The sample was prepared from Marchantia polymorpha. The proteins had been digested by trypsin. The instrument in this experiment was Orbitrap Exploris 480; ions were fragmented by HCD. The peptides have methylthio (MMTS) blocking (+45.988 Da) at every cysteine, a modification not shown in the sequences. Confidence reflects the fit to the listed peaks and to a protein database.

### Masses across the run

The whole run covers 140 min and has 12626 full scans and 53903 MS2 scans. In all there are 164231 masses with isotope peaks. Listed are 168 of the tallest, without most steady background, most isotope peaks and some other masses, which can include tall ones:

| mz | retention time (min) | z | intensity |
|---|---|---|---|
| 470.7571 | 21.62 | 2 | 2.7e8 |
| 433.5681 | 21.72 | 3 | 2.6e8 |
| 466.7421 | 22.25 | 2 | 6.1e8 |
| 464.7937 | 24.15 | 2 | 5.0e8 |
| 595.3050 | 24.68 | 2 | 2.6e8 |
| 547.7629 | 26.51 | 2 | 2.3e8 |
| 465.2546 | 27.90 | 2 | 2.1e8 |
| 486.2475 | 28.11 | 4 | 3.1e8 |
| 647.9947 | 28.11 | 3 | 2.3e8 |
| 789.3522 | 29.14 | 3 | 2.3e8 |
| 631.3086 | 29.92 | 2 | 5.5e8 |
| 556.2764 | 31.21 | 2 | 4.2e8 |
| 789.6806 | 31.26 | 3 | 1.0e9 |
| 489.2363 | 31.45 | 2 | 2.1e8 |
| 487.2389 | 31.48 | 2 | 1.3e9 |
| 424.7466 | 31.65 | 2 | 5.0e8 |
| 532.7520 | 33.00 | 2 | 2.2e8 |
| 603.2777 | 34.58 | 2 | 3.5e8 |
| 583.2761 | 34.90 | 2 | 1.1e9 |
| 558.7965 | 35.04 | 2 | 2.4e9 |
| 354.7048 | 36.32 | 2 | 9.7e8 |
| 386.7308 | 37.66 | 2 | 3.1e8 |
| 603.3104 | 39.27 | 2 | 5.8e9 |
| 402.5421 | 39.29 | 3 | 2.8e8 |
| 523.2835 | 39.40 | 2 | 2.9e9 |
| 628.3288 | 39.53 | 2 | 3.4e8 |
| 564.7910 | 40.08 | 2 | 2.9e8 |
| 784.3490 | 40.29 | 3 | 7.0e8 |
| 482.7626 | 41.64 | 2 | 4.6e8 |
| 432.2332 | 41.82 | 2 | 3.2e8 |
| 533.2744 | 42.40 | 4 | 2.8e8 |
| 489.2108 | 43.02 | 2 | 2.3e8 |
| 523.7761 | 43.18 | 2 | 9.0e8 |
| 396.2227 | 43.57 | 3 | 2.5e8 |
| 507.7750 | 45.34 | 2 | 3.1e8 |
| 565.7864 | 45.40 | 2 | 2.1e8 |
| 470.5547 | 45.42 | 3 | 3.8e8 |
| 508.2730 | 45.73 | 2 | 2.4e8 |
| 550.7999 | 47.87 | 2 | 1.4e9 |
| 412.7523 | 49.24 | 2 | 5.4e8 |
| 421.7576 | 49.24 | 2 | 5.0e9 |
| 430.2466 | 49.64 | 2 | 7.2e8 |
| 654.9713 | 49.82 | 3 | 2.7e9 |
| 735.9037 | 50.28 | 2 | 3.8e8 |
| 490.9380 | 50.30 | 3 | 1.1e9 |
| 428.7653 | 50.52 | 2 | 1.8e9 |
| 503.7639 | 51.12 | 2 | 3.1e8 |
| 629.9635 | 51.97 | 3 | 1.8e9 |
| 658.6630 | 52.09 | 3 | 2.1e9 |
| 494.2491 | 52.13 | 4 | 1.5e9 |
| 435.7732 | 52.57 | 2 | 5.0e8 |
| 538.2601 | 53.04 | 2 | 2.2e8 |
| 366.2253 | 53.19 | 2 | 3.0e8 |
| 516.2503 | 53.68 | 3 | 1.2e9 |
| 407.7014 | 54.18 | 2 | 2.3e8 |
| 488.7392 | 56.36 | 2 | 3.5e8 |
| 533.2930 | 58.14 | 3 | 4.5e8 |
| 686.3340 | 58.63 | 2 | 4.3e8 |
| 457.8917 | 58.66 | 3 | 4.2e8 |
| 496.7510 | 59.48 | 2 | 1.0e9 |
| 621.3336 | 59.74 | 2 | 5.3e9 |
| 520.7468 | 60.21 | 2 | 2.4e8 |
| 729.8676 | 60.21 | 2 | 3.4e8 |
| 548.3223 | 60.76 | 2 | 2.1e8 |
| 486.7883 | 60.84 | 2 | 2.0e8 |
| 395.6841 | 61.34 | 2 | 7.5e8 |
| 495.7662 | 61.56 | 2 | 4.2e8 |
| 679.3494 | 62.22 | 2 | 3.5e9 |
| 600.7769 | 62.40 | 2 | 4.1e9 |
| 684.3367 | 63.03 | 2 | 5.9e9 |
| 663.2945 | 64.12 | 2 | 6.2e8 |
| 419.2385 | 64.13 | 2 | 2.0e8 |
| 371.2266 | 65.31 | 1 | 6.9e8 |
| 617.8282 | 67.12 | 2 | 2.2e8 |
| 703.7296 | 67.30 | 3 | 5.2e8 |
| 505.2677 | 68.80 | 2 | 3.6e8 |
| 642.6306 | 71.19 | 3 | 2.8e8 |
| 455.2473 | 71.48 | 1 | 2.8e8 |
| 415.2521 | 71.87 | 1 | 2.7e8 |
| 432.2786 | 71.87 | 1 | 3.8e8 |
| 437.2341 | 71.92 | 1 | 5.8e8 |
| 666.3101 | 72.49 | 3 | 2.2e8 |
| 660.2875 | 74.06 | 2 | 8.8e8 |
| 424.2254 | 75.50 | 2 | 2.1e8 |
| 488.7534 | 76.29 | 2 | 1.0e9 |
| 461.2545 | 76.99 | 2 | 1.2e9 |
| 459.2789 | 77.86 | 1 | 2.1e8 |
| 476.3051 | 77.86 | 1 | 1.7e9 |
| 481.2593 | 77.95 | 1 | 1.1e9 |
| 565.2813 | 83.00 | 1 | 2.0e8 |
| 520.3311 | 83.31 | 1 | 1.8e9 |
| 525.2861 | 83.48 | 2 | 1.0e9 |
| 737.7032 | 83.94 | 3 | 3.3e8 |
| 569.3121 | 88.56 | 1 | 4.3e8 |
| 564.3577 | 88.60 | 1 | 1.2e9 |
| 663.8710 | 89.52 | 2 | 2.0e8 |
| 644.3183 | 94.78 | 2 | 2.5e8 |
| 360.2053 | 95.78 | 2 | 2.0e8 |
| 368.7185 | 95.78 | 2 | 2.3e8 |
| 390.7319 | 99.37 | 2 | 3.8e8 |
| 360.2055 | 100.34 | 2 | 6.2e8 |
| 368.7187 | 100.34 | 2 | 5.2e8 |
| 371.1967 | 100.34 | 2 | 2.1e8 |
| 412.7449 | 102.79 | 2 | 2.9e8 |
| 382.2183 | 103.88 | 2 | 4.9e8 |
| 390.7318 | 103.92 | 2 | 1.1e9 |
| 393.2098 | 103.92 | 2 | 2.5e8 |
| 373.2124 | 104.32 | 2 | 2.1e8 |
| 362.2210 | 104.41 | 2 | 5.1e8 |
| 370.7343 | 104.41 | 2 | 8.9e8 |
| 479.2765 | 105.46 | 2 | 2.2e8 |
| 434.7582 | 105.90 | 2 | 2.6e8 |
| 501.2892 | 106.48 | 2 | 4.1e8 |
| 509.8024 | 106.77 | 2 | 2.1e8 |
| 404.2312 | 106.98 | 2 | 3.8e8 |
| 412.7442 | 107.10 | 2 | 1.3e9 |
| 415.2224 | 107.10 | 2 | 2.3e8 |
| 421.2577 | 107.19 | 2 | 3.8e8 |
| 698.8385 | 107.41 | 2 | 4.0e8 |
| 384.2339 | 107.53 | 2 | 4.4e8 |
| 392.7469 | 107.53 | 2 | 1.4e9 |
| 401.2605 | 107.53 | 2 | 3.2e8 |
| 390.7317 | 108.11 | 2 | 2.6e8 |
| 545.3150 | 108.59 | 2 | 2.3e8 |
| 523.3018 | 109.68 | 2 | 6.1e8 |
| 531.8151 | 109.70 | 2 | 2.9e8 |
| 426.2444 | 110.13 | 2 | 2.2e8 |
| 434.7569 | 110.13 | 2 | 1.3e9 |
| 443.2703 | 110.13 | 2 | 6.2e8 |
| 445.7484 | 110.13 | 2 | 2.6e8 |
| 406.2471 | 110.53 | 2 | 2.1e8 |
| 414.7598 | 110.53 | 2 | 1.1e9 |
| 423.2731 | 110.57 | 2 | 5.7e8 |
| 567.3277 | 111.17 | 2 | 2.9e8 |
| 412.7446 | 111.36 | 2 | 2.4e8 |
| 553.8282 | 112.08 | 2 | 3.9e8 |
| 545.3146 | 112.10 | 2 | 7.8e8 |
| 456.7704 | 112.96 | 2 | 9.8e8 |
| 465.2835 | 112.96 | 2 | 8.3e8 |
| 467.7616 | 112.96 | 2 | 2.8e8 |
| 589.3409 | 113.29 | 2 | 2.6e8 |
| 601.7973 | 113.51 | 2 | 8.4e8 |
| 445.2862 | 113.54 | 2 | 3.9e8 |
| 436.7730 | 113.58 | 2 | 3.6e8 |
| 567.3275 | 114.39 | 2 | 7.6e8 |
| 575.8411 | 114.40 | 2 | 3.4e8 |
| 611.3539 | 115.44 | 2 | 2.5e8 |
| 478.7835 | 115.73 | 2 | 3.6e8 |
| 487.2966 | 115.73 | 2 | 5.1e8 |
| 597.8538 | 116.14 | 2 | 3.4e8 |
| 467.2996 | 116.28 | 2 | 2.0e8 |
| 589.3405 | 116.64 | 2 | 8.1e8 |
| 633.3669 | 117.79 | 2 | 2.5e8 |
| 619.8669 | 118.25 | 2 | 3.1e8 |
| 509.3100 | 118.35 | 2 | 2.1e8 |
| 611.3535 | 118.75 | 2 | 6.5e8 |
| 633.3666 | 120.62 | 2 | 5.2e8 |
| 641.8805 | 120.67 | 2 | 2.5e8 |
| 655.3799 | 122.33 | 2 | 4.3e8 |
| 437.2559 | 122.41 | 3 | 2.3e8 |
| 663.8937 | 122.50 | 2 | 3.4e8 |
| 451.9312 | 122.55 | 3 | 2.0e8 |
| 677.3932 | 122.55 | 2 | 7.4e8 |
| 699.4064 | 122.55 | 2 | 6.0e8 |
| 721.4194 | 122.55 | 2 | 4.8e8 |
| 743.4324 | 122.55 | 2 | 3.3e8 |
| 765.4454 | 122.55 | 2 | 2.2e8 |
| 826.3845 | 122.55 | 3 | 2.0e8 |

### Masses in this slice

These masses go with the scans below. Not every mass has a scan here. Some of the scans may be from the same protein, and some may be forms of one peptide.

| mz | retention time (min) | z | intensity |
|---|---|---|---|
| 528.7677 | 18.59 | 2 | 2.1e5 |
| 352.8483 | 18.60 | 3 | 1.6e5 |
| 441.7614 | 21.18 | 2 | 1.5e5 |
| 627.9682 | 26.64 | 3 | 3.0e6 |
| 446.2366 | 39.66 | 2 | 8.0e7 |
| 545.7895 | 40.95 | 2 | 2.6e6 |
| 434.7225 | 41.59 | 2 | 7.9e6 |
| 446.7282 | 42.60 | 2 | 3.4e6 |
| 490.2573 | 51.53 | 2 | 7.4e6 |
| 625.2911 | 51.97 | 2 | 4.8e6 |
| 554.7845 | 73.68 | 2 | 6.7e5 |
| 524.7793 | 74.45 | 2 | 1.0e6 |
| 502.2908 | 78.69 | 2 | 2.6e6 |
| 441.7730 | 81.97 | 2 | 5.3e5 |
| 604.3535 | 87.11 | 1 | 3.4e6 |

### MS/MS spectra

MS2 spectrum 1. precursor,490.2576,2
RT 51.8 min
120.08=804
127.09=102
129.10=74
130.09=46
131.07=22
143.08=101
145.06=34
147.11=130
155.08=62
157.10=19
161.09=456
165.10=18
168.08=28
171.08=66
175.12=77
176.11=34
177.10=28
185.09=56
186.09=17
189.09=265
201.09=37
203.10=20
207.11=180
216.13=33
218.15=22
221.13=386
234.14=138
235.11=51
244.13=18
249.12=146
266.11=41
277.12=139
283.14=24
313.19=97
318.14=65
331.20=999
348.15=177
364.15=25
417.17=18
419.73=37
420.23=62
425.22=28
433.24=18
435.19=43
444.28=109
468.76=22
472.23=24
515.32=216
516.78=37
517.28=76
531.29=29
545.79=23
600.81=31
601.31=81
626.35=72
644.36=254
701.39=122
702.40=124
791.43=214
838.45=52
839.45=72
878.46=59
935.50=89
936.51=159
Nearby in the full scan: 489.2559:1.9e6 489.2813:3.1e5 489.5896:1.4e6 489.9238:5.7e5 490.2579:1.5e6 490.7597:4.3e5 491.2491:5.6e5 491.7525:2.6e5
Candidate: TSFEALPSK (confidence 99%)
From: ABC transporter B family member 20 (AXG93_4542s1500, A0A176W0R0)
Fragment matches: y3 at 331.20, imm F at 120.08, a2 at 161.09, b2 at 189.09, y6 at 644.36, y5 at 515.32, y7 at 791.43, SF-CO internal at 207.11, FEA internal at 348.15, FE internal at 277.12, y2 at 234.14, y1 at 147.11, y4 at 444.28, y3-H2O at 313.19, y1-H2O at 129.10, y6-H2O at 626.35, b2-H2O at 171.08, b3-H2O at 318.14, y8 at 878.46, PS internal at 185.09, SF internal at 235.11, y1-NH3 at 130.09, SFEA internal at 435.19, EA internal at 201.09, y2-H2O at 216.13, SFE internal at 364.15, PS-CO internal at 157.10
Probable second peptide in the scan: TFQGPPHGIQVER (3+), giving y1 at 175.12, b2 at 249.12, y4 at 531.29, y6 at 701.39, y7 at 838.45, y8 at 935.50

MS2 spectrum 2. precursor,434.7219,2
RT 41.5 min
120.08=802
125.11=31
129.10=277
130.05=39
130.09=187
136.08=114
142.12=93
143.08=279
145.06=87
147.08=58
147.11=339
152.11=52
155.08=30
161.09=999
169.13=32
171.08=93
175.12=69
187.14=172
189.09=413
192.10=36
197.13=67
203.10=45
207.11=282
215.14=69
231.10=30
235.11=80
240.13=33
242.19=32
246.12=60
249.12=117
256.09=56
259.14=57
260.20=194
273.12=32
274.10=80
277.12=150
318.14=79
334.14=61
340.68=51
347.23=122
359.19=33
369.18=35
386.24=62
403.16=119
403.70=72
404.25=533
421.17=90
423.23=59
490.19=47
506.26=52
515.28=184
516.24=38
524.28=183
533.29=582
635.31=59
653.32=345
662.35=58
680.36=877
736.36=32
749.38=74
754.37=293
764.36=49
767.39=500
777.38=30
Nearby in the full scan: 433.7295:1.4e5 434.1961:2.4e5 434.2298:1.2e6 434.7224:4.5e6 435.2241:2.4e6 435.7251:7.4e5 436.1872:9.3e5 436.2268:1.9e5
Candidate: TSFEGSLK (confidence 99%)
From: ABC transporter B family member 20 (AXG93_4542s1500, A0A176W0R0)
Fragment matches: a2 at 161.09, y6 at 680.36, imm F at 120.08, y5 at 533.29, y4 at 404.25, y7 at 767.39, b2 at 189.09, y1 at 147.11, SF-CO internal at 207.11, y1-H2O at 129.10, y2 at 260.20, y1-NH3 at 130.09, y5-H2O at 515.28, FE internal at 277.12, y3 at 347.23, FE-CO internal at 249.12, b2-H2O at 171.08, SFEG internal at 421.17, GS internal at 145.06, EGS internal at 274.10, SF internal at 235.11, b3-H2O at 318.14, y7-H2O at 749.38, y4-H2O at 386.24, FEG internal at 334.14, y6-H2O at 662.35, EGS-H2O internal at 256.09, y6++ at 340.68, y2-H2O at 242.19

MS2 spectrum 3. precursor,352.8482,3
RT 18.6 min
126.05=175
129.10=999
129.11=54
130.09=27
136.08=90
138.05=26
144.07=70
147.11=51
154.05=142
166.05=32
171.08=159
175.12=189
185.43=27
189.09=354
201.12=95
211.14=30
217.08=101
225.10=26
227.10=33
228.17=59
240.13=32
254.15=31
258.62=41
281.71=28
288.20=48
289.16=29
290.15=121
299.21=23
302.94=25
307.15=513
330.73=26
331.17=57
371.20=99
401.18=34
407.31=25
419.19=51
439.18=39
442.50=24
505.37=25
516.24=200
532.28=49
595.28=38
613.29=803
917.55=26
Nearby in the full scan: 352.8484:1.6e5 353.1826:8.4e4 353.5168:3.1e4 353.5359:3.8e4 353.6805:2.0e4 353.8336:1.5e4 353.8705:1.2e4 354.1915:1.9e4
Candidate: SEVKPPEDR (confidence 99%)
From: Mechanosensitive ion channel MscS domain-containing protein (Mp_1g16810, A0AAF6AQZ7)
Fragment matches: y5 at 613.29, y5++ at 307.15, a2 at 189.09, y4 at 516.24, y1 at 175.12, y2 at 290.15, b2 at 217.08, y6++ at 371.20, VK internal at 228.17, y3 at 419.19, y4++ at 258.62, PPED internal at 439.18, y5-H2O at 595.28, y3-H2O at 401.18, PE internal at 227.10

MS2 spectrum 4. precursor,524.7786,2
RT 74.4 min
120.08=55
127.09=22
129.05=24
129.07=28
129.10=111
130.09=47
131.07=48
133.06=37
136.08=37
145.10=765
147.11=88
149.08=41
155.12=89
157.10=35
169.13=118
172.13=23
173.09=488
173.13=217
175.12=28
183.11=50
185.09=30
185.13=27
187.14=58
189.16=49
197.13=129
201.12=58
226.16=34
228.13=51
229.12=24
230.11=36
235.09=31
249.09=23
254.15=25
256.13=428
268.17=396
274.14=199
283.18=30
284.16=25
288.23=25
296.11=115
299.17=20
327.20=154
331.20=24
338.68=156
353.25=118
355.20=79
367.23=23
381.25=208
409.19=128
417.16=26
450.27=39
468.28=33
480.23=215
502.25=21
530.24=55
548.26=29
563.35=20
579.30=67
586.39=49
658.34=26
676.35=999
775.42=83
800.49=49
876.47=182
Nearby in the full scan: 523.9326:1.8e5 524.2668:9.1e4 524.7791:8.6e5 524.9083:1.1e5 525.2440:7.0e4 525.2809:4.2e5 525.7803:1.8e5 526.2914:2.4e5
Candidate: TATVPVALCK (confidence 99%)
From: Large ribosomal subunit protein eL20 domain-containing protein (AXG93_773s1220, A0A176WAZ8)
Fragment matches: y6 at 676.35, a2 at 145.10, b2 at 173.09, b3-H2O at 256.13, PVA internal at 268.17, TV-CO internal at 173.13, y4 at 480.23, PVAL internal at 381.25, b3 at 274.14, y8 at 876.47, y6++ at 338.68, VP internal at 197.13, y3 at 409.19, VP-CO internal at 169.13, y2 at 296.11, y1-H2O at 129.10, y1 at 147.11, y7 at 775.42, b4-H2O at 355.20, y5 at 579.30, TV internal at 201.12, PVALC internal at 530.24, TV-H2O internal at 183.11, y1-NH3 at 130.09, AL internal at 185.13, VPVA internal at 367.23

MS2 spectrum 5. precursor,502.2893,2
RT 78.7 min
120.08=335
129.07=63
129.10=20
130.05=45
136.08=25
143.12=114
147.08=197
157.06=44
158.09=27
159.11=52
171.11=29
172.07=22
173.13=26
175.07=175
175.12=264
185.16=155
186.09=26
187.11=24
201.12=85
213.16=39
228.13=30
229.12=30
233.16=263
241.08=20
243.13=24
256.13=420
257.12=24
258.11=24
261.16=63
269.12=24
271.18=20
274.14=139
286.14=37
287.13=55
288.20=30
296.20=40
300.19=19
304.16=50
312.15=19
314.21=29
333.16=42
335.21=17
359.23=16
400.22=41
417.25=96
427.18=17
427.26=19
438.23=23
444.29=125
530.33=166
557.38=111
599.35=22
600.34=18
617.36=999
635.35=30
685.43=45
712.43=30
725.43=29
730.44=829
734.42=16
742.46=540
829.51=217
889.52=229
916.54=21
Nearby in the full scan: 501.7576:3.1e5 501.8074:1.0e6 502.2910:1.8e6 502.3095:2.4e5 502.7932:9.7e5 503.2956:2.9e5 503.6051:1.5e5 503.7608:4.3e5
Candidate: SSVISLIER (confidence 99%)
From: ABC transporter B family member 20 (AXG93_4542s1500, A0A176W0R0)
Fragment matches: y5 at 617.36, y6 at 730.44, b3-H2O at 256.13, y1 at 175.12, y7 at 829.51, a2 at 147.08, b2 at 175.07, y4 at 530.33, VI-CO internal at 185.16, b3 at 274.14, y3 at 417.25, IS internal at 201.12, y2-NH3 at 287.13, SV-CO internal at 159.11, y2 at 304.16, b2-H2O at 157.06, y3-NH3 at 400.22, ISL-H2O internal at 296.20, VI internal at 213.16, y6-H2O at 712.43, ISL internal at 314.21, y1-NH3 at 158.09, IS-CO internal at 173.13, IE internal at 243.13, SV internal at 187.11, y5-H2O at 599.35, y8 at 916.54, SVI internal at 300.19, y5-NH3 at 600.34
Probable second peptide in the scan: IFGQIGVIR (2+), giving b2 at 261.16, y2 at 288.20, y4 at 444.29, y5 at 557.38, y6 at 685.43, y7 at 742.46, y8 at 889.52

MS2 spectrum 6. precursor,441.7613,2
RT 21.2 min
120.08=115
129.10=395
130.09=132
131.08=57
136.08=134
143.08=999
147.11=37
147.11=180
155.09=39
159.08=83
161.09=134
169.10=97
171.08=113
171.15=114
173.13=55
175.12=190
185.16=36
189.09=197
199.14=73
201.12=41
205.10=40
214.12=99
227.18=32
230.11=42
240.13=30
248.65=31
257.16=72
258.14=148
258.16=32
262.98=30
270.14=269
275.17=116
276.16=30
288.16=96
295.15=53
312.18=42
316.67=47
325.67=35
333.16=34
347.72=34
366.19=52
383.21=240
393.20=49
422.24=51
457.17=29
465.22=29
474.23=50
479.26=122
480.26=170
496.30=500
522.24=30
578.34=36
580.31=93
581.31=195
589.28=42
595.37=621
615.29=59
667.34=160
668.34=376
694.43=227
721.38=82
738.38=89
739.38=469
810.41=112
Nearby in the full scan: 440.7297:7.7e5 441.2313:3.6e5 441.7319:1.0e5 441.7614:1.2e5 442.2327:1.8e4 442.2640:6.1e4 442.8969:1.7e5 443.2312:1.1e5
Candidate: STVVIAHR (confidence 99%)
From: ABC transporter B family member 20 (AXG93_4542s1500, A0A176W0R0)
Fragment matches: y5 at 595.37, y4 at 496.30, b3-H2O at 270.14, y3 at 383.21, y6 at 694.43, b2 at 189.09, y1 at 175.12, a2 at 161.09, b2-H2O at 171.08, b3 at 288.16, y2-NH3 at 295.15, y3-NH3 at 366.19, y2 at 312.18, y5-NH3 at 578.34, y6++ at 347.72, y4++ at 248.65
Probable second peptide in the scan: AAASTGFQK (2+), giving b2 at 143.08, y1 at 147.11, b3 at 214.12, y2 at 275.17, y3 at 422.24, y4 at 479.26, y5 at 580.31, y6 at 667.34, y7 at 738.38

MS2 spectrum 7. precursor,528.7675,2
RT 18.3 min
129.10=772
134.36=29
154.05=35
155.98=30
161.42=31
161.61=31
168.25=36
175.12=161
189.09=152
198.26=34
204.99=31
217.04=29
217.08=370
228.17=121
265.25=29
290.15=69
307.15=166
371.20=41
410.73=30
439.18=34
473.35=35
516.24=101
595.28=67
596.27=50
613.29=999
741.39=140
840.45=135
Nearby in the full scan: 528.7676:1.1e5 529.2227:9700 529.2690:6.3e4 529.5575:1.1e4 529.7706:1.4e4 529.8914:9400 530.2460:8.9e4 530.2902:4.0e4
The same neutral mass as scan 3, in a different charge state and at about the same time. Shared peaks include that scan's b2, y1, y2, y4, y5, y5++ and y6++.
Candidate: SEVKPPEDR (confidence 99%)
From: Mechanosensitive ion channel MscS domain-containing protein (Mp_1g16810, A0AAF6AQZ7)
Fragment matches: y5 at 613.29, b2 at 217.08, y5++ at 307.15, y1 at 175.12, a2 at 189.09, y6 at 741.39, y7 at 840.45, VK internal at 228.17, y4 at 516.24, y2 at 290.15, y5-H2O at 595.28, y5-NH3 at 596.27, y6++ at 371.20, PPED internal at 439.18

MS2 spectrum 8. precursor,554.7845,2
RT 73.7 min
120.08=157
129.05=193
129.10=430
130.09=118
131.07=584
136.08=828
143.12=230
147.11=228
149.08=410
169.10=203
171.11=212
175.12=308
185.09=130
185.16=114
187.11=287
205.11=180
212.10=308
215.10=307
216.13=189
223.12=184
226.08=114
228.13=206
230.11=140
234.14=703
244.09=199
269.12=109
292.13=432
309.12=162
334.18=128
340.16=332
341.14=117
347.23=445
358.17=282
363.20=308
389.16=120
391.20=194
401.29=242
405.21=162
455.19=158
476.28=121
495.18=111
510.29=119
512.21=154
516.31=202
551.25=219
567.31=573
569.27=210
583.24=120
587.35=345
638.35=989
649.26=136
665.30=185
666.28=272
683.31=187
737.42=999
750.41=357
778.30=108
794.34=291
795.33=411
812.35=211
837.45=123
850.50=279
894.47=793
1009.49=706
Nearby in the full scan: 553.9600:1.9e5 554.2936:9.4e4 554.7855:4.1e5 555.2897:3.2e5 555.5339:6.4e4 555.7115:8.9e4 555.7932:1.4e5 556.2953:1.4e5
Candidate: VDGSYADLIR (confidence 99%)
From: ABC transporter B family member 20 (AXG93_4542s1500, A0A176W0R0)
Fragment matches: imm Y at 136.08, y8 at 894.47, y9 at 1009.49, y6 at 750.41, y5 at 587.35, y1 at 175.12, b2 at 215.10, a2 at 187.11, y3 at 401.29, y4 at 516.31, y7 at 837.45, b4-H2O at 341.14

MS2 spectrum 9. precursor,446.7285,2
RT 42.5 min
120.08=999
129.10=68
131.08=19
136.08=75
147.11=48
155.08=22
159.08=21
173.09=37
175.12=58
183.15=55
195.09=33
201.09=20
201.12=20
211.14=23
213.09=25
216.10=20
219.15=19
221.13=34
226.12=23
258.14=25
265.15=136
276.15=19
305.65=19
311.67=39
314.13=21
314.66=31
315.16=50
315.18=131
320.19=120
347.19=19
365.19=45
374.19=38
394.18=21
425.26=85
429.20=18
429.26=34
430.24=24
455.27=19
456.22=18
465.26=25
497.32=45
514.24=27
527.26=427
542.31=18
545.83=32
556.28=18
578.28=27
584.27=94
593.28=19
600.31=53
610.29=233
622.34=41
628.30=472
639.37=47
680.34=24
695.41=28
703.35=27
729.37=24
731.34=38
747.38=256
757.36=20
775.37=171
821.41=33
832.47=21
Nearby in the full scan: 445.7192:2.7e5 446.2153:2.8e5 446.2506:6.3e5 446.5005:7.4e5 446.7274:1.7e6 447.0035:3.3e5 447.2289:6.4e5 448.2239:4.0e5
Candidate: ASRPN(deam)TFV (confidence 98%)
From: Large ribosomal subunit protein eL20 domain-containing protein (AXG93_773s1220, A0A176WAZ8)
Fragment matches: imm F at 120.08, b6 at 628.30, b5 at 527.26, a7 at 747.38, b6-H2O at 610.29, b7 at 775.37, y2 at 265.15, b3 at 315.18, a6 at 600.31, y7 at 821.41, b6++ at 314.66, y5 at 578.28, PN(deam) internal at 213.09, b2 at 159.08, PN(deam)T internal at 314.13, b7-H2O at 757.36, b6-H2O++ at 305.65, a2 at 131.08, SRPN(deam) internal at 456.22

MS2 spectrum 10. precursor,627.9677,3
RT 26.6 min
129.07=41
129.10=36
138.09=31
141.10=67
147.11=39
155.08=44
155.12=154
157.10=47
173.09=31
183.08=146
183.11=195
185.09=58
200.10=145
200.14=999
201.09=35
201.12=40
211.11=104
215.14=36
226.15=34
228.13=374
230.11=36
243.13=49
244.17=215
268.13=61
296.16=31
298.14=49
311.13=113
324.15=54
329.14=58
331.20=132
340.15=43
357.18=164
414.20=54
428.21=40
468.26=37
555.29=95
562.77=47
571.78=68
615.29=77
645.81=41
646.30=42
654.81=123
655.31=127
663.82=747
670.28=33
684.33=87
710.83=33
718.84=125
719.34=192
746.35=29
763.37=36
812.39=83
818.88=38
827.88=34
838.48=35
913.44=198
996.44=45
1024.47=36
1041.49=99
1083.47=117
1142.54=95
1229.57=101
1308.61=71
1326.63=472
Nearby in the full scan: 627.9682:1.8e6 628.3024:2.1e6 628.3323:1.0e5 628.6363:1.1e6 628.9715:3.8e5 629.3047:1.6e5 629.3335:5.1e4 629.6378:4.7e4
Candidate: NLEAQPSTQTQESHSPK (confidence 99%)
From: ABC transporter B family member 20 (AXG93_4542s1500, A0A176W0R0)
Fragment matches: a2 at 200.14, y12++ at 663.82, y12 at 1326.63, b2 at 228.13, y2 at 244.17, y8 at 913.44, y13-NH3++ at 719.34, b3 at 357.18, EA-H2O internal at 183.08, AQ internal at 200.10, y3 at 331.20, y12-NH3++ at 655.31, y13-H2O++ at 718.84, y12-H2O++ at 654.81, EAQ-H2O internal at 311.13, b2-NH3 at 211.11, y11 at 1229.57, y9 at 1041.49, y5 at 555.29, y10 at 1142.54, y6 at 684.33, y7 at 812.39, y11++ at 615.29, y12-H2O at 1308.61, y10++ at 571.78, EAQ internal at 329.14, PS internal at 185.09, QPST internal at 414.20, LE internal at 243.13, y10-H2O++ at 562.77, y3-H2O++ at 157.10, b3-NH3 at 340.15, b4 at 428.21, y1 at 147.11, y15-H2O++ at 818.88, y4 at 468.26, LE-CO internal at 215.14, TQ internal at 230.11, y14++ at 763.37, y9-NH3 at 1024.47, y1-H2O at 129.10, EA internal at 201.09, y15++ at 827.88, y2-H2O at 226.15, EA-CO internal at 173.09

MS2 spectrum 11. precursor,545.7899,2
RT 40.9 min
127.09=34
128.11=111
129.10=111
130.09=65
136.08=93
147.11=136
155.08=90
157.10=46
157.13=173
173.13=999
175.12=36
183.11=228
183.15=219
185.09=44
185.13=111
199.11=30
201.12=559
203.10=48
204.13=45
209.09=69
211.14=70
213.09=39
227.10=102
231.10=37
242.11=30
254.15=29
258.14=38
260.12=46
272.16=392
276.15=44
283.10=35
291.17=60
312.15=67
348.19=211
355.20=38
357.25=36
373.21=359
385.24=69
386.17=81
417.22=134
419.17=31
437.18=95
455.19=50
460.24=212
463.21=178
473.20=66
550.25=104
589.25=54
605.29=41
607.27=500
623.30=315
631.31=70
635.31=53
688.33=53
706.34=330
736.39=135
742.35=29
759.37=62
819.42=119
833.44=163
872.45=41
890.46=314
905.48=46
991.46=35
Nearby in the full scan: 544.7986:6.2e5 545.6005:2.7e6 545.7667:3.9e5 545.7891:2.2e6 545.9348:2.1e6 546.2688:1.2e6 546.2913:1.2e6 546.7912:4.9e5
Candidate: TVALVGSN(deam)GSGK (confidence 99%)
From: ABC transporter B family member 20 (AXG93_4542s1500, A0A176W0R0)
Fragment matches: a2 at 173.13, b2 at 201.12, y7 at 607.27, b3 at 272.16, y8 at 706.34, y10 at 890.46, b2-H2O at 183.11, y4 at 348.19, y5 at 463.21, AL-CO internal at 157.13, y1 at 147.11, y9 at 819.42, AL internal at 185.13, y1-H2O at 129.10, y6 at 550.25, b4 at 385.24, y1-NH3 at 130.09, y3 at 291.17, y7-H2O at 589.25, y8-H2O at 688.33, VG internal at 157.10, y2 at 204.13, y10-H2O at 872.45, a4 at 357.25, b3-H2O at 254.15

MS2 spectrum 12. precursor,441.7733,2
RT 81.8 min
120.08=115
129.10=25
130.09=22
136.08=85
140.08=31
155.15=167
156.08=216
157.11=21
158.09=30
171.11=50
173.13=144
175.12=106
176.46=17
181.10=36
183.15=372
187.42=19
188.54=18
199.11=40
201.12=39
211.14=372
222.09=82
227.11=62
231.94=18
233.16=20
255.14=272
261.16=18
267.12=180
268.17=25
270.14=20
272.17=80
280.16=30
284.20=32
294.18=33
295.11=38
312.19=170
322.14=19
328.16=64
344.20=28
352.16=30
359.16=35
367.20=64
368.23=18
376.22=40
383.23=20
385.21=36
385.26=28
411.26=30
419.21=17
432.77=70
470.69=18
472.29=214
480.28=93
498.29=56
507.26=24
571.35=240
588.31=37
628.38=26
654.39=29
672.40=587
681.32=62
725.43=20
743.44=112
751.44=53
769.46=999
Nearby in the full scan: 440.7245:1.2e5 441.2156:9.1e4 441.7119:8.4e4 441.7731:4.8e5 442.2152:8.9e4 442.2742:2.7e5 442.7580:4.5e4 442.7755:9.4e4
Candidate: LPTVSPLR (confidence 95%)
From: Uncharacterized protein (MARPO_0013s0182, A0A2R6XIP5)
Fragment matches: y7 at 769.46, y6 at 672.40, a2 at 183.15, b2 at 211.14, y5 at 571.35, y4 at 472.29, b3 at 312.19, TV-CO internal at 173.13, y1 at 175.12, b5-H2O at 480.28, p-H2O++ at 432.77, b5 at 498.29, y7-H2O at 751.44, PT-CO internal at 171.11, y7-H2O++ at 376.22, PT internal at 199.11, TV internal at 201.12, PT-H2O internal at 181.10, PTVS internal at 385.21, b3-H2O at 294.18, a3 at 284.20, b4 at 411.26, y1-NH3 at 158.09, y6-H2O at 654.39, y3 at 385.26, y1-H2O at 157.11, y3-NH3 at 368.23

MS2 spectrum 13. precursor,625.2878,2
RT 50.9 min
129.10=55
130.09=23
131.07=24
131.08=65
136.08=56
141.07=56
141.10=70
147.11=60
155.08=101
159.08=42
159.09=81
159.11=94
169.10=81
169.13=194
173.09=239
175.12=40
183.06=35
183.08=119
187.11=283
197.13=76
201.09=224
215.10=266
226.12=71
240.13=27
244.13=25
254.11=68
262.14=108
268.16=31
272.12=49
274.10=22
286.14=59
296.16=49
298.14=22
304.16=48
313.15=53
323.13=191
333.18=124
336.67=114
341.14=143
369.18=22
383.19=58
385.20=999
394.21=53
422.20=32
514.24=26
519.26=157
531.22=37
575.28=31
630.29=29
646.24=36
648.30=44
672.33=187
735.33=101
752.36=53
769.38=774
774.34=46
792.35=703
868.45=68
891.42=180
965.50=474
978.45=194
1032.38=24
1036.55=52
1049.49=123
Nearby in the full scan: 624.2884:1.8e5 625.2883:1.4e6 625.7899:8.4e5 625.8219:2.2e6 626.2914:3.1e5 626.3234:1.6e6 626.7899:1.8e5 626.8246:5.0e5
Candidate: EAASVGSEWADK (confidence 99%)
From: Mechanosensitive ion channel MscS domain-containing protein (Mp_1g16810, A0AAF6AQZ7)
Fragment matches: y7 at 792.35, a2 at 173.09, b2 at 201.09, y9 at 978.45, y8 at 891.42, y4 at 519.26, b4-H2O at 341.14, y3 at 333.18, y10 at 1049.49, b2-H2O at 183.08, y2 at 262.14, y6 at 735.33, imm W at 159.09, b3-H2O at 254.11, y1 at 147.11, y1-H2O at 129.10, b3 at 272.12, y7-H2O at 774.34, y5 at 648.30, y5-H2O at 630.29, a3 at 244.13, y1-NH3 at 130.09, GSE internal at 274.10
Probable second peptide in the scan: DVAPVPPAAEER (2+), giving y1 at 175.12, b2 at 215.10, b3 at 286.14, y2 at 304.16, b4 at 383.19, y5 at 575.28, y6 at 672.33, y7 at 769.38, y8 at 868.45, y9 at 965.50, y10 at 1036.55

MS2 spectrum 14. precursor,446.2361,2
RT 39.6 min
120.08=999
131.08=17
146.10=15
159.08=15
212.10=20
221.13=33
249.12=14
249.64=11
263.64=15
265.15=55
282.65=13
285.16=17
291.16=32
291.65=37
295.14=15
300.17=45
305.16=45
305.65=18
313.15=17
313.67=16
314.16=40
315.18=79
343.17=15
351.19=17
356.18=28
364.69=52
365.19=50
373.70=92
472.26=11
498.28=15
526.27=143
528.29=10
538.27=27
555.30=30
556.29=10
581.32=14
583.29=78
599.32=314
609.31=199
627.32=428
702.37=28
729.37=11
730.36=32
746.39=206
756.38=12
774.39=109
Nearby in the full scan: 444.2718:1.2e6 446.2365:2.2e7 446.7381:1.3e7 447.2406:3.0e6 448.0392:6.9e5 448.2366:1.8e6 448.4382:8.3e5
Against scan 9, this peptide measures about 0.98 Da lighter. Recurring here: scan 9's b2, b3 and y2. Moved by the same mass, divided by the ion's charge: scan 9's b5 to 526.27, b6 to 627.32, b6++ to 314.16, b7 to 774.39.
Candidate: ASRPNTFV (confidence 98%)
From: Large ribosomal subunit protein eL20 domain-containing protein (AXG93_773s1220, A0A176WAZ8)
Fragment matches: imm F at 120.08, b6 at 627.32, a6 at 599.32, a7 at 746.39, b6-H2O at 609.31, b5 at 526.27, b7 at 774.39, b3 at 315.18, y2 at 265.15, b6-H2O++ at 305.16, b6++ at 314.16, TF-CO internal at 221.13, PN internal at 212.10, b6-NH3++ at 305.65, PNT internal at 313.15, a2 at 131.08, PNT-H2O internal at 295.14, b2 at 159.08, a5 at 498.28, b5++ at 263.64, TF internal at 249.12, b7-H2O at 756.38

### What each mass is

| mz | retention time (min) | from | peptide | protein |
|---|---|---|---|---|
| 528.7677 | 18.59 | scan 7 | SEVKPPEDR | Mechanosensitive ion channel MscS domain-containing protein (A0AAF6AQZ7) |
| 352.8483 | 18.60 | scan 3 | SEVKPPEDR | Mechanosensitive ion channel MscS domain-containing protein (A0AAF6AQZ7) |
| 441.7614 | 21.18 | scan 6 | STVVIAHR | ABC transporter B family member 20 (A0A176W0R0) |
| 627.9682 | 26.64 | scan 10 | NLEAQPSTQTQESHSPK | ABC transporter B family member 20 (A0A176W0R0) |
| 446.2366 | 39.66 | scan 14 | ASRPNTFV | Large ribosomal subunit protein eL20 domain-containing protein (A0A176WAZ8) |
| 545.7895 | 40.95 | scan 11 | TVALVGSN(deam)GSGK | ABC transporter B family member 20 (A0A176W0R0) |
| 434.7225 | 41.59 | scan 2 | TSFEGSLK | ABC transporter B family member 20 (A0A176W0R0) |
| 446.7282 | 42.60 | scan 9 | ASRPN(deam)TFV | Large ribosomal subunit protein eL20 domain-containing protein (A0A176WAZ8) |
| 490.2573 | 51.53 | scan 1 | TSFEALPSK | ABC transporter B family member 20 (A0A176W0R0) |
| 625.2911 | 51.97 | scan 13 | EAASVGSEWADK | Mechanosensitive ion channel MscS domain-containing protein (A0AAF6AQZ7) |
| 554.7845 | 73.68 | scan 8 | VDGSYADLIR | ABC transporter B family member 20 (A0A176W0R0) |
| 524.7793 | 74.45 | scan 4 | TATVPVALCK | Large ribosomal subunit protein eL20 domain-containing protein (A0A176WAZ8) |
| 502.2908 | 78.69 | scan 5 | SSVISLIER | ABC transporter B family member 20 (A0A176W0R0) |
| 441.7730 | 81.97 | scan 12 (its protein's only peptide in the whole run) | LPTVSPLR | Uncharacterized protein (A0A2R6XIP5) (rests on one peptide) |
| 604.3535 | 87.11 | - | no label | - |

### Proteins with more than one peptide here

- Scans 1, 2, 5, 6, 8, 10 and 11: 7 peptides of ABC transporter B family member 20 (AXG93_4542s1500, A0A176W0R0). These scans cover residues 439-459, 597-604, 634-643 and 753-786 of its 1451 residues.
- Scans 3, 7 and 13: 2 peptides of Mechanosensitive ion channel MscS domain-containing protein (Mp_1g16810, A0AAF6AQZ7). These scans cover residues 109-117 and 140-151 of its 525 residues.
- Scans 4, 9 and 14: 2 peptides of Large ribosomal subunit protein eL20 domain-containing protein (AXG93_773s1220, A0A176WAZ8). These scans cover residues 172-181 and 215-222 of its 222 residues.